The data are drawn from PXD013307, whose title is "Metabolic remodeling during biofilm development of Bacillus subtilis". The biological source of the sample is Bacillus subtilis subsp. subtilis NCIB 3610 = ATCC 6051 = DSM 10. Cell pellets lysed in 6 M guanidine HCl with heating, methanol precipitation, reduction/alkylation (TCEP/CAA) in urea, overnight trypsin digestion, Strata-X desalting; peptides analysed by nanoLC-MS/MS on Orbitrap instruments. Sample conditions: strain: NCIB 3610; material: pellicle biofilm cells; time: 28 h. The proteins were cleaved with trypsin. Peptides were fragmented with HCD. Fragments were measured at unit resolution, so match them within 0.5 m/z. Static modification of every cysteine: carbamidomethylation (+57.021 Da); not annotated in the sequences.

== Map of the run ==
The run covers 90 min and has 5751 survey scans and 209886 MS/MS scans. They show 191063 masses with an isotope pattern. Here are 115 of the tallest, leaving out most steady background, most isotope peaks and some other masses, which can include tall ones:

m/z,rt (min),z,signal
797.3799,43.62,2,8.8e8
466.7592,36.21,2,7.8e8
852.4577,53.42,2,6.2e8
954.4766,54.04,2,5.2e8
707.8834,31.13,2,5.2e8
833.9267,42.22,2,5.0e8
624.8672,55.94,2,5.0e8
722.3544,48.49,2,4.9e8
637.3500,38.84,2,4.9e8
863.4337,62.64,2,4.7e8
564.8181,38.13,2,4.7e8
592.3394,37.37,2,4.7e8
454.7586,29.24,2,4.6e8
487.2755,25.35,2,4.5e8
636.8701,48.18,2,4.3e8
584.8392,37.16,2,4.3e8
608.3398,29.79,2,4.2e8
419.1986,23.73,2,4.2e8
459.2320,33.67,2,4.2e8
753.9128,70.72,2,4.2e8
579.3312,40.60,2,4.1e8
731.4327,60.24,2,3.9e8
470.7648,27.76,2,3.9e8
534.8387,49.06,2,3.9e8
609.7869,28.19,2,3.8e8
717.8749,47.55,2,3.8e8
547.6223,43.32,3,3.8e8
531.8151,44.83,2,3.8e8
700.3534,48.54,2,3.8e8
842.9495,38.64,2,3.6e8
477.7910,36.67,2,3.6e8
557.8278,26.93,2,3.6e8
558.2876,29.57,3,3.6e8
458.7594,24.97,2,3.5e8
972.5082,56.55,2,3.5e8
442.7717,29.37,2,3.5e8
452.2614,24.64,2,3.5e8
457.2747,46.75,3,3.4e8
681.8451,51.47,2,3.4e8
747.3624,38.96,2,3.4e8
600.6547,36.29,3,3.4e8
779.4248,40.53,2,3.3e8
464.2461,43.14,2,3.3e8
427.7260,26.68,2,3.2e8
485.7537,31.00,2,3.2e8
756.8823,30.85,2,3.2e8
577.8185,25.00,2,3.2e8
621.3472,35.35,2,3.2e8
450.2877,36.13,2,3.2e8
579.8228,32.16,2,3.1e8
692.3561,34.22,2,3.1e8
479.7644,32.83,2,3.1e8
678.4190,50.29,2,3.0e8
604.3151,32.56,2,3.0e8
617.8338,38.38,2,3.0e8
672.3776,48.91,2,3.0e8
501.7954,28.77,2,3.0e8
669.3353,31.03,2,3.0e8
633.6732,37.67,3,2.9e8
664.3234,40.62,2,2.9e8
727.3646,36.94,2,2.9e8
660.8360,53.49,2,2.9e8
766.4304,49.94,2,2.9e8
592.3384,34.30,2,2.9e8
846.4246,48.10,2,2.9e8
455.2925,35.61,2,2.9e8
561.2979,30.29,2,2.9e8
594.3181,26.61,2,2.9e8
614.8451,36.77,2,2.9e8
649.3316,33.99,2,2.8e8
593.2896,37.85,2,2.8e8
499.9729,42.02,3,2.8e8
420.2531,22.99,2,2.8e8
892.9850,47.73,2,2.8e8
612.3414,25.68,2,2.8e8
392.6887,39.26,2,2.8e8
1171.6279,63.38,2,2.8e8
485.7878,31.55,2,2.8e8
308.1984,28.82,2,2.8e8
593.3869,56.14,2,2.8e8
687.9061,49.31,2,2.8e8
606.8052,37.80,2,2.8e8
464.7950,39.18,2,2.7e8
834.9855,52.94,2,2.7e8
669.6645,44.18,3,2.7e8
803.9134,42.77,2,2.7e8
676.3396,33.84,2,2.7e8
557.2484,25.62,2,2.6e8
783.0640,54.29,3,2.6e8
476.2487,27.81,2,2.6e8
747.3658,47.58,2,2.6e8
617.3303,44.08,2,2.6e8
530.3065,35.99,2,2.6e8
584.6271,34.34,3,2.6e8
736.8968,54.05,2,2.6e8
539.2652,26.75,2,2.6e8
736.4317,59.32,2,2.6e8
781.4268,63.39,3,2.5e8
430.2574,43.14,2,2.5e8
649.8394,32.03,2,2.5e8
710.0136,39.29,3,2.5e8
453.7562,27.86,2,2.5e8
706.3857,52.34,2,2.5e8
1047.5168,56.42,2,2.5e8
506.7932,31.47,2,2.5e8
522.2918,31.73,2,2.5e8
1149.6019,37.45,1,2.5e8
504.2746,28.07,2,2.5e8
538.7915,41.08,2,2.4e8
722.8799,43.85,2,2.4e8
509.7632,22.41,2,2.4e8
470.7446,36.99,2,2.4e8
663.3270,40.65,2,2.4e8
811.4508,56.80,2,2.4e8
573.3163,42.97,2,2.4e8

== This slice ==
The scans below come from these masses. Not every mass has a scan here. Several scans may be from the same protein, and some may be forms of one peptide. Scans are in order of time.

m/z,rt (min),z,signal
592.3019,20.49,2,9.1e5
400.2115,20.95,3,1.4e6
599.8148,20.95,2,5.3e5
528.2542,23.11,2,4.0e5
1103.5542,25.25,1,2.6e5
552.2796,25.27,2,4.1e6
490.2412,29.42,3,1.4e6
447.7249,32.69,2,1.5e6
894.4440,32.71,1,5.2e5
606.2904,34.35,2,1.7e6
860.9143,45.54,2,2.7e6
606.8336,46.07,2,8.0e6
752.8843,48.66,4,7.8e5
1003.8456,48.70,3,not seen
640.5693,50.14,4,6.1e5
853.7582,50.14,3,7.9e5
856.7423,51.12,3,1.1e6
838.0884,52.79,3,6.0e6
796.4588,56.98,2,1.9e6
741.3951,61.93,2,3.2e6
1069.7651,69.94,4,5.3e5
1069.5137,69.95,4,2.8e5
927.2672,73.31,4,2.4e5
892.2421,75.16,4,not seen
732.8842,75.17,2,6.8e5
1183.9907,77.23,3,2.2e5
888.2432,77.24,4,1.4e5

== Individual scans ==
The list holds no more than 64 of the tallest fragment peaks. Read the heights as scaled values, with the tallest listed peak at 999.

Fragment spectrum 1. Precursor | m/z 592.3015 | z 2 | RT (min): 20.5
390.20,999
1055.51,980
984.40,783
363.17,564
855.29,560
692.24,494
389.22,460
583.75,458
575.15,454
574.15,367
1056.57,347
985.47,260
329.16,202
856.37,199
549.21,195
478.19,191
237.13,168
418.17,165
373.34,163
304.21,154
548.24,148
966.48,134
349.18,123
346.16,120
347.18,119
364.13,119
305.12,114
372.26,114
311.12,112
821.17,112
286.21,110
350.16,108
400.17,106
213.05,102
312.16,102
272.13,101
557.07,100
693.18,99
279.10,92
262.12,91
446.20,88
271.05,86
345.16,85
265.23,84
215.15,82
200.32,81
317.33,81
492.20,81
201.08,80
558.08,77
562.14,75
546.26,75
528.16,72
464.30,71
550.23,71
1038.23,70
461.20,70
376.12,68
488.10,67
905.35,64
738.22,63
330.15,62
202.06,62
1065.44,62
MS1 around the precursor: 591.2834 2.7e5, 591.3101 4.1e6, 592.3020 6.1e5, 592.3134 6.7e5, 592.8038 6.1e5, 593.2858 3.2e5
Proposed sequence: KAEYTIDTSR [very high, 99%]
Protein: Putative DNA-3-methyladenine glycosylase YfjP (yfjP, O31544)
Fragment annotation: 262.12: y2, 311.12: b3-H2O, 329.16: b3, 345.16: y3-H2O, 346.16: y3-NH3, 363.17: y3, 364.13: y3 isotope, 461.20: y4-NH3, 464.30: a4, 478.19: y4, 492.20: b4, 528.16: y9++, 583.75: parent-H2O++, 692.24: y6, 693.18: y6 isotope, 855.29: y7, 856.37: y7 isotope, 905.35: b8-NH3, 984.40: y8, 985.47: y8 isotope, 1055.51: y9, 1056.57: y9 isotope

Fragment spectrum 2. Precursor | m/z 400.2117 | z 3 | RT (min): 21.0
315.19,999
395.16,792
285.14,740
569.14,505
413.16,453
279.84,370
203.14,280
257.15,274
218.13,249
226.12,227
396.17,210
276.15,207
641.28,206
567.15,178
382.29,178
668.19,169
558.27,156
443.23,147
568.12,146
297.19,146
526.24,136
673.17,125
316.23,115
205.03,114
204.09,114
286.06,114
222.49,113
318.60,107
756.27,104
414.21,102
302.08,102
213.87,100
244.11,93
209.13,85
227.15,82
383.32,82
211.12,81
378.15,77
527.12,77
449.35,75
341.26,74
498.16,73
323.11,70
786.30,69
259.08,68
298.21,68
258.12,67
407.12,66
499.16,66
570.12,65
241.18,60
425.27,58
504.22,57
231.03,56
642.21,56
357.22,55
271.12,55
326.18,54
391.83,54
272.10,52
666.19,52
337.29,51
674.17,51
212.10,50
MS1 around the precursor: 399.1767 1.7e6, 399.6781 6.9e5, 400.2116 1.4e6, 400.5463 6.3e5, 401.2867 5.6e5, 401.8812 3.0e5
Proposed sequence: HFQLDDKPAK [very high, 99%]
Protein: Putative DNA-3-methyladenine glycosylase YfjP (yfjP, O31544)
Fragment annotation: 218.13: y2, 257.15: a2, 279.84: y5++, 285.14: b2, 297.19: y3-H2O, 315.19: y3, 337.29: y6++, 395.16: b3-H2O, 413.16: b3, 414.21: b3 isotope, 425.27: y4-H2O, 443.23: y4, 526.24: b4, 558.27: y5, 641.28: b5, 642.21: b5 isotope, 756.27: b6

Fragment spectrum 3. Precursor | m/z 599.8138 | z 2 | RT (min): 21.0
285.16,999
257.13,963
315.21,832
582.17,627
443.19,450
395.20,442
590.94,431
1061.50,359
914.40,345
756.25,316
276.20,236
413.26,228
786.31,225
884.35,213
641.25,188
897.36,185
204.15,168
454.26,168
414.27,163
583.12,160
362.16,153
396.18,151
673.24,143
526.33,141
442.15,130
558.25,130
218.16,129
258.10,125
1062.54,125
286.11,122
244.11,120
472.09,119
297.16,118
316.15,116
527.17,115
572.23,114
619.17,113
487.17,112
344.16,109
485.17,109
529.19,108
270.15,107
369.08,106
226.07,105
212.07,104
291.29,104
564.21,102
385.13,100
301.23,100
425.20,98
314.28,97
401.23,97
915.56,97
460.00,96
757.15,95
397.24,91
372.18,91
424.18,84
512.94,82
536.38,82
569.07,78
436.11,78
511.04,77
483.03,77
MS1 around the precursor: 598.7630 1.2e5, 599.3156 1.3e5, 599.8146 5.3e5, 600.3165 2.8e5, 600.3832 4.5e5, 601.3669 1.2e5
Same neutral mass as scan 2, in a different charge state and at about the same time. Shared peaks include scan 2's b3, b4, b5, b6, y2, y3, y4 and y5.
Proposed sequence: HFQLDDKPAK [very high, 99%]
Protein: Putative DNA-3-methyladenine glycosylase YfjP (yfjP, O31544)
Fragment annotation: 218.16: y2, 257.13: a2, 285.16: b2, 297.16: y3-H2O, 315.21: y3, 385.13: a3, 395.20: b3-H2O, 413.26: b3, 425.20: y4-H2O, 443.19: y4, 526.33: b4, 558.25: y5, 590.94: parent-H2O++, 641.25: b5, 673.24: y6, 756.25: b6, 757.15: b6 isotope, 786.31: y7, 884.35: b7, 897.36: y8-NH3, 914.40: y8, 915.56: y8 isotope, 1061.50: y9, 1062.54: y9 isotope

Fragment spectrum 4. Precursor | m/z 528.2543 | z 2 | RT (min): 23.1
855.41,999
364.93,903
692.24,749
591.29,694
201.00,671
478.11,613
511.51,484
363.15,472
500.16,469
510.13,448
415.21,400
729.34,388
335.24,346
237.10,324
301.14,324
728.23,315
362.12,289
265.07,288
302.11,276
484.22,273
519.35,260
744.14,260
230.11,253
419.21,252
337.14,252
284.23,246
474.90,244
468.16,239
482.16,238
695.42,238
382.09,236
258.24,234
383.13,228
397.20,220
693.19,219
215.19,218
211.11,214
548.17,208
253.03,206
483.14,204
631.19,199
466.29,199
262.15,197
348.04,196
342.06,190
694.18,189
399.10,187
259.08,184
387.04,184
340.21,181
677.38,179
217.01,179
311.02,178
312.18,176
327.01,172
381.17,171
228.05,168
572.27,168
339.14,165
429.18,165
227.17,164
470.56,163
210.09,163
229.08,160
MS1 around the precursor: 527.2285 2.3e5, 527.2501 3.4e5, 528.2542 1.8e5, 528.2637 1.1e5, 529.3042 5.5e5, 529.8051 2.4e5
Compared with scan 1, this peptide measures about 128.09 Da lighter. The peaks in common include scan 1's y2, y3, y4, y6 and y7. Shifted by that mass: that scan's b3 to 201.00 (b2 here).
Proposed sequence: AEYTIDTSR [very high, 99%]
Protein: Putative DNA-3-methyladenine glycosylase YfjP (yfjP, O31544)
Fragment annotation: 201.00: b2, 262.15: y2, 363.15: y3, 478.11: y4, 519.35: parent-H2O++, 591.29: y5, 692.24: y6, 855.41: y7

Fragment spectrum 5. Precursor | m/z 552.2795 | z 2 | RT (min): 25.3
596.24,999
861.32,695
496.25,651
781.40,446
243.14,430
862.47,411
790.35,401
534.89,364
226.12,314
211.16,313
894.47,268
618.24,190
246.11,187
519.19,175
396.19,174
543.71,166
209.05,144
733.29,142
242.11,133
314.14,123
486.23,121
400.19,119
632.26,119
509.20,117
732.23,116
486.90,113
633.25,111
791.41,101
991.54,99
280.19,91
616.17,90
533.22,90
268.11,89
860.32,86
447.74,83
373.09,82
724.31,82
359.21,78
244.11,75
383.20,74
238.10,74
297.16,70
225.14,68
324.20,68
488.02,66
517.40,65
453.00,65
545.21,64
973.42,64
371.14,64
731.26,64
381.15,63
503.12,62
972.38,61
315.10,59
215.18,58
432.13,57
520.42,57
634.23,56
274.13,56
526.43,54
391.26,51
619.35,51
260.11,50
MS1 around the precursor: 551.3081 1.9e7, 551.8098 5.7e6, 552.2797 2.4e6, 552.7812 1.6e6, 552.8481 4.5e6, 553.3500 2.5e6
Proposed sequence: NQAGDVCIVK [very high, 99%]
Protein: Putative DNA-3-methyladenine glycosylase YfjP (yfjP, O31544)
Fragment annotation: 215.18: a2, 225.14: b2-H2O, 226.12: b2-NH3, 243.14: b2, 246.11: y2, 297.16: b3-NH3, 314.14: b3, 359.21: y3, 371.14: b4, 486.23: b5, 519.19: y4, 618.24: y5, 619.35: y5 isotope, 733.29: y6, 790.35: y7, 791.41: y7 isotope, 861.32: y8, 862.47: y8 isotope, 972.38: y9-NH3

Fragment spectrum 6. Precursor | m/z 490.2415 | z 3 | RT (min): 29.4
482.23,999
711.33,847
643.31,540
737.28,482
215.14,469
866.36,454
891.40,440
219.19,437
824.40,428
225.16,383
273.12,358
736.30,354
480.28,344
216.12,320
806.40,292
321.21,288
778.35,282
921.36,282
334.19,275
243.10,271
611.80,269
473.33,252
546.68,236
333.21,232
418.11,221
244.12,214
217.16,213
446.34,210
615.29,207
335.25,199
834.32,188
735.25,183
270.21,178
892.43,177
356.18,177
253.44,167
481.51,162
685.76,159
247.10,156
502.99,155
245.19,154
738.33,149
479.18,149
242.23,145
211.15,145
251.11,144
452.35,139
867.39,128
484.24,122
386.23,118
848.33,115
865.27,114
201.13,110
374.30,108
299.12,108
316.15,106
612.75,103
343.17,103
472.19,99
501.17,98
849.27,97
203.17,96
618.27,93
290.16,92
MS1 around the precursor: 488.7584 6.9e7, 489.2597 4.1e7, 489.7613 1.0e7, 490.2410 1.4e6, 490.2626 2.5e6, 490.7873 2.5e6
Proposed sequence: VFMSIGSEEGREK [high, 90%]
Protein: Uncharacterized protein YbbA (ybbA, P55192)
Fragment annotation: 219.19: a2, 247.10: b2, 374.30: y6++, 446.34: y8++, 502.99: y9++, 611.80: y11++, 618.27: y5, 834.32: y7, 891.40: y8, 892.43: y8 isotope

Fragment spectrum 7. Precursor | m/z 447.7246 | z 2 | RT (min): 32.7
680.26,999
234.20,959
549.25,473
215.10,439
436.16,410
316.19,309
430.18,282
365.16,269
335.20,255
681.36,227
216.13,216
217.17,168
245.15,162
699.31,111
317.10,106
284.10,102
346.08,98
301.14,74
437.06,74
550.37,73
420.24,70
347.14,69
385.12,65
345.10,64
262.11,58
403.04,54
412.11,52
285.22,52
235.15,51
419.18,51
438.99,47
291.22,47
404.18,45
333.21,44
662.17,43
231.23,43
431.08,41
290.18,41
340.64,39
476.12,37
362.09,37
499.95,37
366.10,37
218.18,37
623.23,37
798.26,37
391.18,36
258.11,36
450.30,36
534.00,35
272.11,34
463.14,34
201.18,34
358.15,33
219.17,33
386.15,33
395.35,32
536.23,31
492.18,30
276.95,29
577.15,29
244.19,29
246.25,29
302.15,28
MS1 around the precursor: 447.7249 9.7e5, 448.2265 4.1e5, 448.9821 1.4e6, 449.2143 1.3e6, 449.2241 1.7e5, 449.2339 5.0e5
Proposed sequence: DVMLAMSK [very high, 99%]
Protein: Putative DNA-3-methyladenine glycosylase YfjP (yfjP, O31544)
Fragment annotation: 215.10: b2, 234.20: y2, 346.08: b3, 365.16: y3, 366.10: y3 isotope, 419.18: y4-NH3, 436.16: y4, 437.06: y4 isotope, 549.25: y5, 550.37: y5 isotope, 680.26: y6, 681.36: y6 isotope

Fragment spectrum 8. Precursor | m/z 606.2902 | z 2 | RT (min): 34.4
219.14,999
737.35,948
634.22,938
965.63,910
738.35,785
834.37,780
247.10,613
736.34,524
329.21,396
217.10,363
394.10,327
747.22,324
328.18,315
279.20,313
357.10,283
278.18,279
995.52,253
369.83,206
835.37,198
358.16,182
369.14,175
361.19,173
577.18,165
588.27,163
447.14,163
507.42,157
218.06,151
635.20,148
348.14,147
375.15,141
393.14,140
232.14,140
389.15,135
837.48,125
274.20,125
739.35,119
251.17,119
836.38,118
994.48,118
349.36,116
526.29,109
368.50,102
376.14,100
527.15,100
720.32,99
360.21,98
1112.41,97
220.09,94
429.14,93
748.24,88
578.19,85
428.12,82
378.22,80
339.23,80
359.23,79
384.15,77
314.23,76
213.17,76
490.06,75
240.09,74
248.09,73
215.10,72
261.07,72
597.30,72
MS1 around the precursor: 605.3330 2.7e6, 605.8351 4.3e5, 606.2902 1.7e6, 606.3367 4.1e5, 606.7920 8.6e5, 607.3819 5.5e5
Relative to scan 6, this peptide measures about 257.14 Da lighter. The peaks in common include that scan's b2. Moved by the same mass: scan 6's y5 to 361.19 (y3 here), y7 to 577.18 (y5 here), y8 to 634.22 (y6 here).
Proposed sequence: VFMSIGSEEGR [very high, 99%]
Protein: Uncharacterized protein YbbA (ybbA, P55192)
Fragment annotation: 215.10: y2-NH3, 219.14: a2, 232.14: y2, 247.10: b2, 360.21: b3-H2O, 361.19: y3, 378.22: b3, 447.14: b4-H2O, 490.06: y4, 577.18: y5, 597.30: parent-H2O++, 634.22: y6, 747.22: y7, 748.24: y7 isotope, 834.37: y8, 835.37: y8 isotope, 1112.41: y10

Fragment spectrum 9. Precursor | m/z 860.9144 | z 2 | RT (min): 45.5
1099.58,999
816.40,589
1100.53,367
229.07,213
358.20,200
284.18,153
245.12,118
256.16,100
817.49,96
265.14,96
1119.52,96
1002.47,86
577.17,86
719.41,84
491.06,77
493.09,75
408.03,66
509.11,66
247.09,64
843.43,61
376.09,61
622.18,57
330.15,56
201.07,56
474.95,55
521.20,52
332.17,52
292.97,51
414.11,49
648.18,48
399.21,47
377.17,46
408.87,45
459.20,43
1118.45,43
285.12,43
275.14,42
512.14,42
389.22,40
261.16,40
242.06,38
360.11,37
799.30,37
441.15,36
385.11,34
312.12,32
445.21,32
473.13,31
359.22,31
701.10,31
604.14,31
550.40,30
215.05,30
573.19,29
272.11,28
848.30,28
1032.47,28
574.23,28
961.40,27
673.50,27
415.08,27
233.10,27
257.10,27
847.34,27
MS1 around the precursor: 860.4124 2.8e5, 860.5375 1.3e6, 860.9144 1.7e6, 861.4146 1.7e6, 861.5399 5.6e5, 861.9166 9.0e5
Proposed sequence: LDEYTPWPAASLSDR [very high, 99%]
Protein: Uncharacterized protein YbbA (ybbA, P55192)
Fragment annotation: 201.07: a2, 229.07: b2, 272.11: y2-H2O, 330.15: a3, 358.20: b3, 377.17: y3, 521.20: b4, 577.17: y5, 622.18: b5, 648.18: y6, 719.41: y7 or b6, 816.40: y8, 817.49: y8 isotope, 1002.47: y9 or b8, 1099.58: y10, 1100.53: y10 isotope

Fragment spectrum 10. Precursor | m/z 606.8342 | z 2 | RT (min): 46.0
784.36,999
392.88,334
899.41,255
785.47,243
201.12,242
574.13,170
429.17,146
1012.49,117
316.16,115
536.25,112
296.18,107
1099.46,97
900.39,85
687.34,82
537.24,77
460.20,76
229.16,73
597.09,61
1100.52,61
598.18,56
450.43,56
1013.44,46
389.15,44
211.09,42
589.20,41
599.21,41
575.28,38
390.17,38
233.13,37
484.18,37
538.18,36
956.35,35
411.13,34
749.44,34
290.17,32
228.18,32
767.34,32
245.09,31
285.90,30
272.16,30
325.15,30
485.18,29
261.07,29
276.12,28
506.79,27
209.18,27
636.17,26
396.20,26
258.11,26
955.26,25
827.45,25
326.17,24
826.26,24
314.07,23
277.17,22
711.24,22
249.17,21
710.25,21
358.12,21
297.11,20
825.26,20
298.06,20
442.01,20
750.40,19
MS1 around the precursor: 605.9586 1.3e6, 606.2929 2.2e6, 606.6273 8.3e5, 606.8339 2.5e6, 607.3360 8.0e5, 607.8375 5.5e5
Proposed sequence: LSLDPLNAVDR [very high, 99%]
Protein: Putative DNA-3-methyladenine glycosylase YfjP (yfjP, O31544)
Fragment annotation: 201.12: b2, 272.16: y2-H2O, 290.17: y2, 296.18: b3-H2O, 314.07: b3, 389.15: y3, 392.88: y7++, 411.13: b4-H2O, 429.17: b4, 460.20: y4, 506.79: y9++, 574.13: y5, 575.28: y5 isotope, 687.34: y6, 767.34: y7-NH3, 784.36: y7, 785.47: y7 isotope, 899.41: y8, 900.39: y8 isotope, 1012.49: y9, 1013.44: y9 isotope, 1099.46: y10, 1100.52: y10 isotope

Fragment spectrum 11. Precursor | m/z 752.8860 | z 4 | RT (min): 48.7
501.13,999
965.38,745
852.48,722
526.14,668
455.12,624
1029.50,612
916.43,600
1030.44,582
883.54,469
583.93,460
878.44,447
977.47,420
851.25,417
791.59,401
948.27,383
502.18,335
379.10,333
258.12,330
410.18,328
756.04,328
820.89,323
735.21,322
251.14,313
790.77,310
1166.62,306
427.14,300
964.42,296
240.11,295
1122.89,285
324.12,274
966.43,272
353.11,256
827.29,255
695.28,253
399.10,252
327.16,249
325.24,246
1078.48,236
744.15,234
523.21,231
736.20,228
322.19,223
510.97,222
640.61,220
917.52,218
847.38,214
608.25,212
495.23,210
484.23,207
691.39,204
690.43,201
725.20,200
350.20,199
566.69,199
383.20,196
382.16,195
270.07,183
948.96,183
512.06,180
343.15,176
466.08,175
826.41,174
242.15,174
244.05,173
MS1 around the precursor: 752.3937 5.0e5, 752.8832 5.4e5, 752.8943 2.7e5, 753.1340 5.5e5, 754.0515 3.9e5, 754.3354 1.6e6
Proposed sequence: IGSISGSYWYENAAETIHISSLKPGTAR [very high, 99%]
Protein: Uncharacterized protein YbbA (ybbA, P55192)
Fragment annotation: 240.11: b3-H2O, 251.14: y5++, 258.12: b3, 343.15: a4, 353.11: b4-H2O, 501.13: y5, 502.18: y5 isotope, 583.93: y11++, 790.77: y15++, 826.41: y16++, 851.25: y23+++, 883.54: y17++, 916.43: y9, 917.52: y9 isotope, 948.27: y18++, 1029.50: y10, 1122.89: y20++, 1166.62: y11

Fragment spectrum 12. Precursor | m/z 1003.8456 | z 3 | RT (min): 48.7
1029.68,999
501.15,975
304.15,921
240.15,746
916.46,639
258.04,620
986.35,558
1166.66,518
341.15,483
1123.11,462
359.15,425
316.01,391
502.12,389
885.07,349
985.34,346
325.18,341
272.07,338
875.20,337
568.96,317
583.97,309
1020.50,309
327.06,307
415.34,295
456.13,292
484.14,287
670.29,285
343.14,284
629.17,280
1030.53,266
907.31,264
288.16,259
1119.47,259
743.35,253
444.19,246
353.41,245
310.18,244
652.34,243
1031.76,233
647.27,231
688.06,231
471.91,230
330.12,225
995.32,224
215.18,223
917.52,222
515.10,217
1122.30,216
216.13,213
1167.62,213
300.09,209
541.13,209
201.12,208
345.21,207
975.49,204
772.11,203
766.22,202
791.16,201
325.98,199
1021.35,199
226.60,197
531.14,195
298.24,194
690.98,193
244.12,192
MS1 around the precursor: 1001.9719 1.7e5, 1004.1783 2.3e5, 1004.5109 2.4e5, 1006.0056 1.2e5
Proposed sequence: IGSISGSYWYENAAETIHISSLKPGTAR isolated at M+1 [high, 85%]
Protein: Uncharacterized protein YbbA (ybbA, P55192)
Fragment annotation: 240.15: b3-H2O, 258.04: b3, 330.12: y3-NH3, 343.14: a4, 415.34: y8++, 484.14: y5-NH3, 501.15: y5, 502.12: y5 isotope, 515.10: b6, 583.97: y11++, 629.17: y6, 690.98: y13++, 791.16: y15++, 916.46: y9, 917.52: y9 isotope, 1029.68: y10 or y19++, 1166.66: y11, 1167.62: y11 isotope

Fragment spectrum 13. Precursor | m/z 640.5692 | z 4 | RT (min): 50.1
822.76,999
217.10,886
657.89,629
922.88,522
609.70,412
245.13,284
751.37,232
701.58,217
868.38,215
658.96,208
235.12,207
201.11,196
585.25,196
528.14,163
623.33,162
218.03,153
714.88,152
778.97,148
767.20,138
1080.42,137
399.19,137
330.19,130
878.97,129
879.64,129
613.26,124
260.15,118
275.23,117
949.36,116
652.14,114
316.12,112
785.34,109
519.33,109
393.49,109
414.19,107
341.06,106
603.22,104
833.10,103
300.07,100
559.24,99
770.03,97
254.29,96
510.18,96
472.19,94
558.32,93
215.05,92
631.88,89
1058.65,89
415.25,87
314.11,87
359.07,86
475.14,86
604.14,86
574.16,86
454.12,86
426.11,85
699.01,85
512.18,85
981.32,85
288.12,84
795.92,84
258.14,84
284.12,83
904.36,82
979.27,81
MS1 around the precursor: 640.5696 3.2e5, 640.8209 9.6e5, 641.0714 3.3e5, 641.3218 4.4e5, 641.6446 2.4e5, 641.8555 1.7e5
Proposed sequence: MIAEGTLSLSELPHMADEDIMKK [very high, 99%]
Protein: Putative DNA-3-methyladenine glycosylase YfjP (yfjP, O31544)
Fragment annotation: 217.10: a2, 245.13: b2, 258.14: y2-NH3, 275.23: y2, 288.12: a3, 316.12: b3, 519.33: y4, 585.25: b6-H2O, 603.22: b6, 623.33: b12++, 657.89: y11++, 778.97: y13++, 785.34: b8-H2O, 822.76: y14++, 878.97: y15++, 922.88: y16++, 949.36: y8, 979.27: y17++, 1080.42: y9

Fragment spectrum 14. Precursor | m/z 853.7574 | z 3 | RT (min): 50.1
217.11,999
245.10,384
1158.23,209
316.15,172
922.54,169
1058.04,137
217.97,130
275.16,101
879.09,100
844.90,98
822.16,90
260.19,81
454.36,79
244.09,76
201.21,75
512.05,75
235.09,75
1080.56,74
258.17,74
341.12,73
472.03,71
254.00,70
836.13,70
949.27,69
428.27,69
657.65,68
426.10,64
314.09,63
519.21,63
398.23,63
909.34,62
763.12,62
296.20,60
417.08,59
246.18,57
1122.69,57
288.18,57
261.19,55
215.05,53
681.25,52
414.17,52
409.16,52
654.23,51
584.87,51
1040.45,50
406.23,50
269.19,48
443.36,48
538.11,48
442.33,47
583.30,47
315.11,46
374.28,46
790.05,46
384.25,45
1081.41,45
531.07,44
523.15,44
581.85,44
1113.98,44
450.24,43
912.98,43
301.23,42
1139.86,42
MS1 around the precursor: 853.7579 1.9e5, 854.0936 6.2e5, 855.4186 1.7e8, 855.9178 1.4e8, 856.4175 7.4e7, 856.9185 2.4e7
Same neutral mass as scan 13, in a different charge state and at about the same time. Shared peaks include that scan's b2, b3, y2, y4, y9, y15++ and y16++.
Proposed sequence: MIAEGTLSLSELPHMADEDIMKK [very high, 99%]
Protein: Putative DNA-3-methyladenine glycosylase YfjP (yfjP, O31544)
Fragment annotation: 217.11: a2, 245.10: b2, 258.17: y2-NH3, 260.19: y4++, 275.16: y2, 288.18: a3, 316.15: b3, 406.23: y3, 519.21: y4, 822.16: y14++, 879.09: y15++, 922.54: y16++, 1058.04: y19++, 1080.56: y9, 1081.41: y9 isotope, 1122.69: y20++, 1158.23: y21++

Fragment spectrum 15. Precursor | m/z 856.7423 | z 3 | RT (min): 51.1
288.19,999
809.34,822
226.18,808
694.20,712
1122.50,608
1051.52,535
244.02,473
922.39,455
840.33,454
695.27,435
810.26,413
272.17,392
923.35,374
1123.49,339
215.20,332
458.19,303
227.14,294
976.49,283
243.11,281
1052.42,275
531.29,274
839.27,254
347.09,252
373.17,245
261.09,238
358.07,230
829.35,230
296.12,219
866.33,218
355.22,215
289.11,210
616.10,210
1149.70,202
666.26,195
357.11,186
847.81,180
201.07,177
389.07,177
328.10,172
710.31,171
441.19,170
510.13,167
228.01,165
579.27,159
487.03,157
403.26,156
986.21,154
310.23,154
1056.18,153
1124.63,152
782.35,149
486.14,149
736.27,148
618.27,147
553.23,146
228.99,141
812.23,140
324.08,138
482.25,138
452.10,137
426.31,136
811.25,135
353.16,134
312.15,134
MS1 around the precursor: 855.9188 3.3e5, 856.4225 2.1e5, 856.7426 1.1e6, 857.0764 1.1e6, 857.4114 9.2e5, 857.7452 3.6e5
Proposed sequence: DGVWCYPKPETIAELDYQDLR [very high, 99%]
Protein: Putative DNA-3-methyladenine glycosylase YfjP (yfjP, O31544)
Fragment annotation: 244.02: a3, 272.17: b3, 288.19: y2, 403.26: y3, 458.19: b4, 531.29: y4, 618.27: b5 or y10++, 694.20: y5, 782.35: y13++, 809.34: y6, 810.26: y6 isotope, 922.39: y7, 976.49: y16++, 1051.52: y8, 1052.42: y8 isotope, 1056.18: y17++, 1122.50: y9, 1123.49: y9 isotope

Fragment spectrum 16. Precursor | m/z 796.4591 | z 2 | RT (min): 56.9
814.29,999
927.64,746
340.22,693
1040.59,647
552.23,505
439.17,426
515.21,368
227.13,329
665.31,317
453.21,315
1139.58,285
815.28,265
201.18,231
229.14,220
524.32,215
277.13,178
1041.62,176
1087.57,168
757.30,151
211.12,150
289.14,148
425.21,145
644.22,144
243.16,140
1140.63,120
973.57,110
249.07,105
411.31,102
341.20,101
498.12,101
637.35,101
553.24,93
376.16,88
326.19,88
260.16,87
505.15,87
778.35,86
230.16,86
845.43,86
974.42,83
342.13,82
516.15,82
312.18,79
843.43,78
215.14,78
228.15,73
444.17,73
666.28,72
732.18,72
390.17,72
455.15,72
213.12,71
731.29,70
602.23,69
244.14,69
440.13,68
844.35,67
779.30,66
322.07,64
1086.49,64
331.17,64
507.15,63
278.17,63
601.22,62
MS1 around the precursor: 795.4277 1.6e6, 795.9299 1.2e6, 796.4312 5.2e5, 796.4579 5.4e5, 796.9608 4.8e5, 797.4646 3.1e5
Proposed sequence: LPELVLIGIEPENR [very high, 99%]
Protein: Uncharacterized protein YbbA (ybbA, P55192)
Fragment annotation: 211.12: b2, 289.14: y2, 312.18: a3, 322.07: b3-H2O, 340.22: b3, 425.21: a4, 453.21: b4, 455.15: y8-H2O++, 498.12: y4-NH3, 515.21: y4, 516.15: y4 isotope, 524.32: a5, 552.23: b5, 553.24: b5 isotope, 637.35: a6, 644.22: y5, 665.31: b6, 666.28: b6 isotope, 757.30: y6, 778.35: b7, 814.29: y7, 815.28: y7 isotope, 927.64: y8, 1040.59: y9, 1041.62: y9 isotope, 1139.58: y10, 1140.63: y10 isotope

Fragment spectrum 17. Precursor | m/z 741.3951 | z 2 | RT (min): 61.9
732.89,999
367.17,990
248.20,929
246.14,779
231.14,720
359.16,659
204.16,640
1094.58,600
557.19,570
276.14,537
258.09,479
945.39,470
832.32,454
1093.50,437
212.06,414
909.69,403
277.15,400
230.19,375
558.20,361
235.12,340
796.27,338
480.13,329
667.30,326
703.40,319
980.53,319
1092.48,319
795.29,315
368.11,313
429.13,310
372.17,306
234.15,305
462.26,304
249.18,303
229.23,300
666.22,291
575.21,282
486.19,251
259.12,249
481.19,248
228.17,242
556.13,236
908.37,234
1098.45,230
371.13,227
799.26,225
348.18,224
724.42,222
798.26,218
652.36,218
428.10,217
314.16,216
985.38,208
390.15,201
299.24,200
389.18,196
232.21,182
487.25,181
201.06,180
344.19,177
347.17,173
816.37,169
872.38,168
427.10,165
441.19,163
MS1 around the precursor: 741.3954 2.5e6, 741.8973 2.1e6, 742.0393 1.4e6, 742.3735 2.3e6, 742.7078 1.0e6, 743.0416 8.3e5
Proposed sequence: QFINALEWLYGK [very high, 99%]
Protein: Uncharacterized protein YbbA (ybbA, P55192)
Fragment annotation: 204.16: y2, 248.20: a2, 258.09: b2-H2O, 276.14: b2, 367.17: y3, 368.11: y3 isotope, 371.13: b3-H2O, 372.17: b3-NH3, 389.18: b3, 462.26: y4-H2O, 480.13: y4, 486.19: b4-NH3, 666.22: y5, 795.29: y6, 816.37: b7, 908.37: y7, 985.38: b8-NH3, 1093.50: y9, 1098.45: b9-NH3

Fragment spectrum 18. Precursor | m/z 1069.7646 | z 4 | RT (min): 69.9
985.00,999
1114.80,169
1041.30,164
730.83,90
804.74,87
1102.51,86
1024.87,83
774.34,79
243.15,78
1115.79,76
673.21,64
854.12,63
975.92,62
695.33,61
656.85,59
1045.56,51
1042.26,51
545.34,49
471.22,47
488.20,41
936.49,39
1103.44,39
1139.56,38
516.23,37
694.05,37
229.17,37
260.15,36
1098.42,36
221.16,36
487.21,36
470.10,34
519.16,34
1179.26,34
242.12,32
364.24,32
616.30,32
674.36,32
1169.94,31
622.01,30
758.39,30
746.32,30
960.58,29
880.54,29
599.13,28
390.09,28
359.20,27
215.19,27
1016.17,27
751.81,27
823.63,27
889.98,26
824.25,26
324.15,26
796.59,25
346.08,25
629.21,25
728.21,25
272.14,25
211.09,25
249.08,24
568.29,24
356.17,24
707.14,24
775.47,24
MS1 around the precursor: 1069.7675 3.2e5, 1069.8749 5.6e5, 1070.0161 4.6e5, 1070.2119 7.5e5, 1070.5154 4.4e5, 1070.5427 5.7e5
Proposed sequence: FTDFGGMGYHYLSDITNQFIPLIEENWNVTREPQSR isolated at M+1 [very low, 35%] or FTDFGGMGYHYLSDITNQFIPLIEENWN[Deamidated]VTREPQSR [very low, 20%] or FTDFGGMGYHYLSDITNQFIPLIEEN[Deamidated]WNVTREPQSR [very low, 20%]
Protein: Uncharacterized protein YbbA (ybbA, P55192), if the peptide is right
Fragment annotation for the leading candidate: 221.16: a2, 249.08: b2, 364.24: b3, 390.09: y3, 487.21: y4, 568.29: b5, 616.30: y5, 985.00: y16++, 1024.87: b18++, 1041.30: y17++, 1114.80: y18++

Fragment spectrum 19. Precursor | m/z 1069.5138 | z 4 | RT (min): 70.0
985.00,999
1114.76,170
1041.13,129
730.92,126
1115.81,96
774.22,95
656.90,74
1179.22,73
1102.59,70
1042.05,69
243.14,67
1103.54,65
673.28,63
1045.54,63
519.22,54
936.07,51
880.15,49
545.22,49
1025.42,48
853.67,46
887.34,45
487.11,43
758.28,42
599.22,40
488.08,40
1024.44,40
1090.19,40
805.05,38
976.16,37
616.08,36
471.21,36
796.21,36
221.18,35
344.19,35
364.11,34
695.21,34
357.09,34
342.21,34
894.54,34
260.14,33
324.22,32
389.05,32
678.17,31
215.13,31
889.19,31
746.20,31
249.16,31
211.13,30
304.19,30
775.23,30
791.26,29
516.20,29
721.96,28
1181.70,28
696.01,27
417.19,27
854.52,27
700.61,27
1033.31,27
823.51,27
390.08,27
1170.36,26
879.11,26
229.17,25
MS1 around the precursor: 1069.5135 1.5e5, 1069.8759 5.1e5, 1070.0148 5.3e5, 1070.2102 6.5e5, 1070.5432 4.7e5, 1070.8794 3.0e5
Proposed sequence: FTDFGGMGYHYLSDITNQFIPLIEENWNVTREPQSR [high, 90%]
Protein: Uncharacterized protein YbbA (ybbA, P55192)
Fragment annotation: 221.18: a2, 249.16: b2, 364.11: b3, 985.00: y16++, 1024.44: b18++, 1041.13: y17++, 1114.76: y18++

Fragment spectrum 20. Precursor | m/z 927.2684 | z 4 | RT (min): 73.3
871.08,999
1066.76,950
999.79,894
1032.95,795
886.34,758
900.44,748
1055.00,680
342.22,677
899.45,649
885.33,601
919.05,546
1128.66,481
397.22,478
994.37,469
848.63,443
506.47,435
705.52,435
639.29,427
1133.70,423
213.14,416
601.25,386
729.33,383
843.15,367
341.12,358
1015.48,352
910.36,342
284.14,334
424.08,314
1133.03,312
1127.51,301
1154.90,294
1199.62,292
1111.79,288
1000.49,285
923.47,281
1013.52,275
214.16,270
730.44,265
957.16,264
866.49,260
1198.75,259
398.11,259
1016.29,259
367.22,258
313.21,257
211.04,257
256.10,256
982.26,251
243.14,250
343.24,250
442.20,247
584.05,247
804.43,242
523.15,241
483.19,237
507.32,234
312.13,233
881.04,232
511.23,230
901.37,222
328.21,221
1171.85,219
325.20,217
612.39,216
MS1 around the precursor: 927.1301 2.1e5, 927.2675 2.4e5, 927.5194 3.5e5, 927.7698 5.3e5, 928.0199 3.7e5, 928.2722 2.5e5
Proposed sequence: GIGPWTVQNVLMFGLGRPNLFPLADIGLQNAIKR [high, 90%]
Protein: Putative DNA-3-methyladenine glycosylase YfjP (yfjP, O31544)
Fragment annotation: 325.20: b4, 483.19: a5, 511.23: b5, 601.25: y5, 612.39: b6, 729.33: y6, 804.43: y22+++, 899.45: y8, 1127.51: y10, 1198.75: y11

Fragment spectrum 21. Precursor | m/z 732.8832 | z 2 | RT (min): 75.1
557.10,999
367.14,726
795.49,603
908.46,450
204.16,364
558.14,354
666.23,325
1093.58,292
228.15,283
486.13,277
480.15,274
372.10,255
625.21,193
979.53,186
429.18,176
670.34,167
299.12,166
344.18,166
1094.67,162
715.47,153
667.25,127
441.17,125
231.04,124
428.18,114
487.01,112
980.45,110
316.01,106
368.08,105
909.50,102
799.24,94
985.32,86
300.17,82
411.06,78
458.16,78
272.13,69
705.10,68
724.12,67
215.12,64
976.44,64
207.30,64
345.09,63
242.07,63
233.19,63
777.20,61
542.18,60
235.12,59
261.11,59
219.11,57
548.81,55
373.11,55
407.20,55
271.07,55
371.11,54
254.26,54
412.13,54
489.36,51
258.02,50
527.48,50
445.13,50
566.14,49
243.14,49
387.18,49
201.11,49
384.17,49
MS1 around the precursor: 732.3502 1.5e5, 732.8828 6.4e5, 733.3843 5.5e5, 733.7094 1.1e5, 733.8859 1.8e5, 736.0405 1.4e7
Compared with scan 17, the neutral mass is about 17.02 Da lighter. Shared peaks include that scan's y2, y3, y4, y5, y6, y7 and y9. Moved by the same mass: that scan's b3 to 372.10, b7 to 799.24.
Proposed sequence: [Gln->pyro-Glu]-QFINALEWLYGK [very high, 99%]
Protein: Uncharacterized protein YbbA (ybbA, P55192)
Fragment annotation: 204.16: y2, 231.04: a2, 242.07: b2-NH3, 344.18: a3, 367.14: y3, 368.08: y3 isotope, 372.10: b3, 373.11: b3 isotope, 458.16: a4, 480.15: y4, 486.13: b4, 487.01: b4 isotope, 557.10: b5, 558.14: b5 isotope, 666.23: y5, 667.25: y5 isotope, 670.34: b6, 777.20: y6-H2O, 795.49: y6, 799.24: b7, 908.46: y7, 909.50: y7 isotope, 979.53: y8, 980.45: y8 isotope, 985.32: b8, 1093.58: y9, 1094.67: y9 isotope

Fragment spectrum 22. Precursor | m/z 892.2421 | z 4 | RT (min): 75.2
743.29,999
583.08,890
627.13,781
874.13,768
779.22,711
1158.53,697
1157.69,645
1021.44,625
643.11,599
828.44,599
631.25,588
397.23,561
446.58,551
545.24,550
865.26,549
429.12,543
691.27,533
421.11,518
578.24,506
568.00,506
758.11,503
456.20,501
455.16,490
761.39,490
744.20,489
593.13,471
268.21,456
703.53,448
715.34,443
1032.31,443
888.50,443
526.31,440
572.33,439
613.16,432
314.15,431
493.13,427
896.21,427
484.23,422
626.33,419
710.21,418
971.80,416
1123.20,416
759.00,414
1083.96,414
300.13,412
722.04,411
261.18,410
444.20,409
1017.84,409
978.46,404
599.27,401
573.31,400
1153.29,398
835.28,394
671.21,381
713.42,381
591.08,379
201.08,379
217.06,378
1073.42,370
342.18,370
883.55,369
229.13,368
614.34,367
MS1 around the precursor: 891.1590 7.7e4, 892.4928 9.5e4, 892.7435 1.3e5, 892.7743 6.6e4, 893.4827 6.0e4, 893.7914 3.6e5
Proposed sequence: GIGPWTVQNVLM[Oxidation]FGLGRPNLFPLADIGLQNAIK [high, 90%]
Protein: Putative DNA-3-methyladenine glycosylase YfjP (yfjP, O31544)
Fragment annotation: 743.29: y7, 744.20: y7 isotope, 971.80: y9, 1083.96: b20++, 1157.69: b21++

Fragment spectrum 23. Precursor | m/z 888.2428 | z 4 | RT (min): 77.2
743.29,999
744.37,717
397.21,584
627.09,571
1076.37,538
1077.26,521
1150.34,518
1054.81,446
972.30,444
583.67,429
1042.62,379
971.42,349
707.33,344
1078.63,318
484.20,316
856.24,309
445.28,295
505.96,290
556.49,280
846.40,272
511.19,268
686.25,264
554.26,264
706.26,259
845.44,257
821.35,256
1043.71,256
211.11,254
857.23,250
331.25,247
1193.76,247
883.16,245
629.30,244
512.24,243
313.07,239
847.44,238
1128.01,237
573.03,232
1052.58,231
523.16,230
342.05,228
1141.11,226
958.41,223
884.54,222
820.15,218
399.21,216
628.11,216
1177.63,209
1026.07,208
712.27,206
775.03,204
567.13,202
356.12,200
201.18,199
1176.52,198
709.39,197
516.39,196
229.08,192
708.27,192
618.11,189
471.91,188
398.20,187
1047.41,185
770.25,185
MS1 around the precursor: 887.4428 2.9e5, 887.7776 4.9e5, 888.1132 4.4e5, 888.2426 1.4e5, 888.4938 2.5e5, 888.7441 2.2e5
Compared with scan 22, the neutral mass is about 16.00 Da lighter. The peaks in common include that scan's y7 and y9. Shifted by that mass, divided by the ion's charge: that scan's b20++ to 1076.37.
Proposed sequence: GIGPWTVQNVLMFGLGRPNLFPLADIGLQNAIK [high, 90%]
Protein: Putative DNA-3-methyladenine glycosylase YfjP (yfjP, O31544)
Fragment annotation: 313.07: y3-H2O, 331.25: y3, 445.28: y4, 511.19: b5, 686.25: y6, 743.29: y7, 821.35: b8-H2O, 856.24: y8, 971.42: y9, 1026.07: y19++, 1042.62: y10, 1043.71: y10 isotope, 1076.37: b20++, 1128.01: y21++

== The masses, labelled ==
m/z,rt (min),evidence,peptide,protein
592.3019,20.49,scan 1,KAEYTIDTSR,yfjP
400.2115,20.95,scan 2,HFQLDDKPAK,yfjP
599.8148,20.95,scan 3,HFQLDDKPAK,yfjP
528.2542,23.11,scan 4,AEYTIDTSR,yfjP
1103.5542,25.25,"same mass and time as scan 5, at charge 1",NQAGDVCIVK,yfjP
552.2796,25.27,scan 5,NQAGDVCIVK,yfjP
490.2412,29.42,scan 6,VFMSIGSEEGREK,ybbA
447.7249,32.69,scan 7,DVMLAMSK,yfjP
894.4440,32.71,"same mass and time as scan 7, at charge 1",DVMLAMSK,yfjP
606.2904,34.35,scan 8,VFMSIGSEEGR,ybbA
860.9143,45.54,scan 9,LDEYTPWPAASLSDR,ybbA
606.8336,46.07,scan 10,LSLDPLNAVDR,yfjP
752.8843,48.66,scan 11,IGSISGSYWYENAAETIHISSLKPGTAR,ybbA
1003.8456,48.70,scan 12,IGSISGSYWYENAAETIHISSLKPGTAR isolated at M+1,ybbA
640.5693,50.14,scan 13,MIAEGTLSLSELPHMADEDIMKK,yfjP
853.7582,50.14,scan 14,MIAEGTLSLSELPHMADEDIMKK,yfjP
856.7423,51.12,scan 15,DGVWCYPKPETIAELDYQDLR,yfjP
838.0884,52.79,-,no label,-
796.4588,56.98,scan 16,LPELVLIGIEPENR,ybbA
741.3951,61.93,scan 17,QFINALEWLYGK,ybbA
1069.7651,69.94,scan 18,FTDFGGMGYHYLSDITNQFIPLIEENWNVTREPQSR isolated at M+1 (only a guess),"ybbA, if the peptide is right"
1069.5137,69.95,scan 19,FTDFGGMGYHYLSDITNQFIPLIEENWNVTREPQSR,ybbA
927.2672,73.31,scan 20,GIGPWTVQNVLMFGLGRPNLFPLADIGLQNAIKR,yfjP
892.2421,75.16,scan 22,GIGPWTVQNVLM[Oxidation]FGLGRPNLFPLADIGLQNAIK,yfjP
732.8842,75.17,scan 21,[Gln->pyro-Glu]-QFINALEWLYGK,ybbA
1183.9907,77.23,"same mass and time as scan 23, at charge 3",GIGPWTVQNVLMFGLGRPNLFPLADIGLQNAIK,yfjP
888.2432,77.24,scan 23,GIGPWTVQNVLMFGLGRPNLFPLADIGLQNAIK,yfjP

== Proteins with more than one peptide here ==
- Scans 1, 2, 3, 4, 5, 7, 10, 13, 14, 15, 20, 22 and 23: 10 peptides of Putative DNA-3-methyladenine glycosylase YfjP (yfjP, O31544). These scans cover residues 21-31, 42-51, 152-172, 180-212 and 218-269 of its 287 residues.
- Scans 6, 8, 9, 11, 12, 16, 17, 19 and 21: 7 peptides of Uncharacterized protein YbbA (ybbA, P55192). These scans cover residues 58-122, 148-188 and 234-245 of its 250 residues. Scan 18 may belong here too.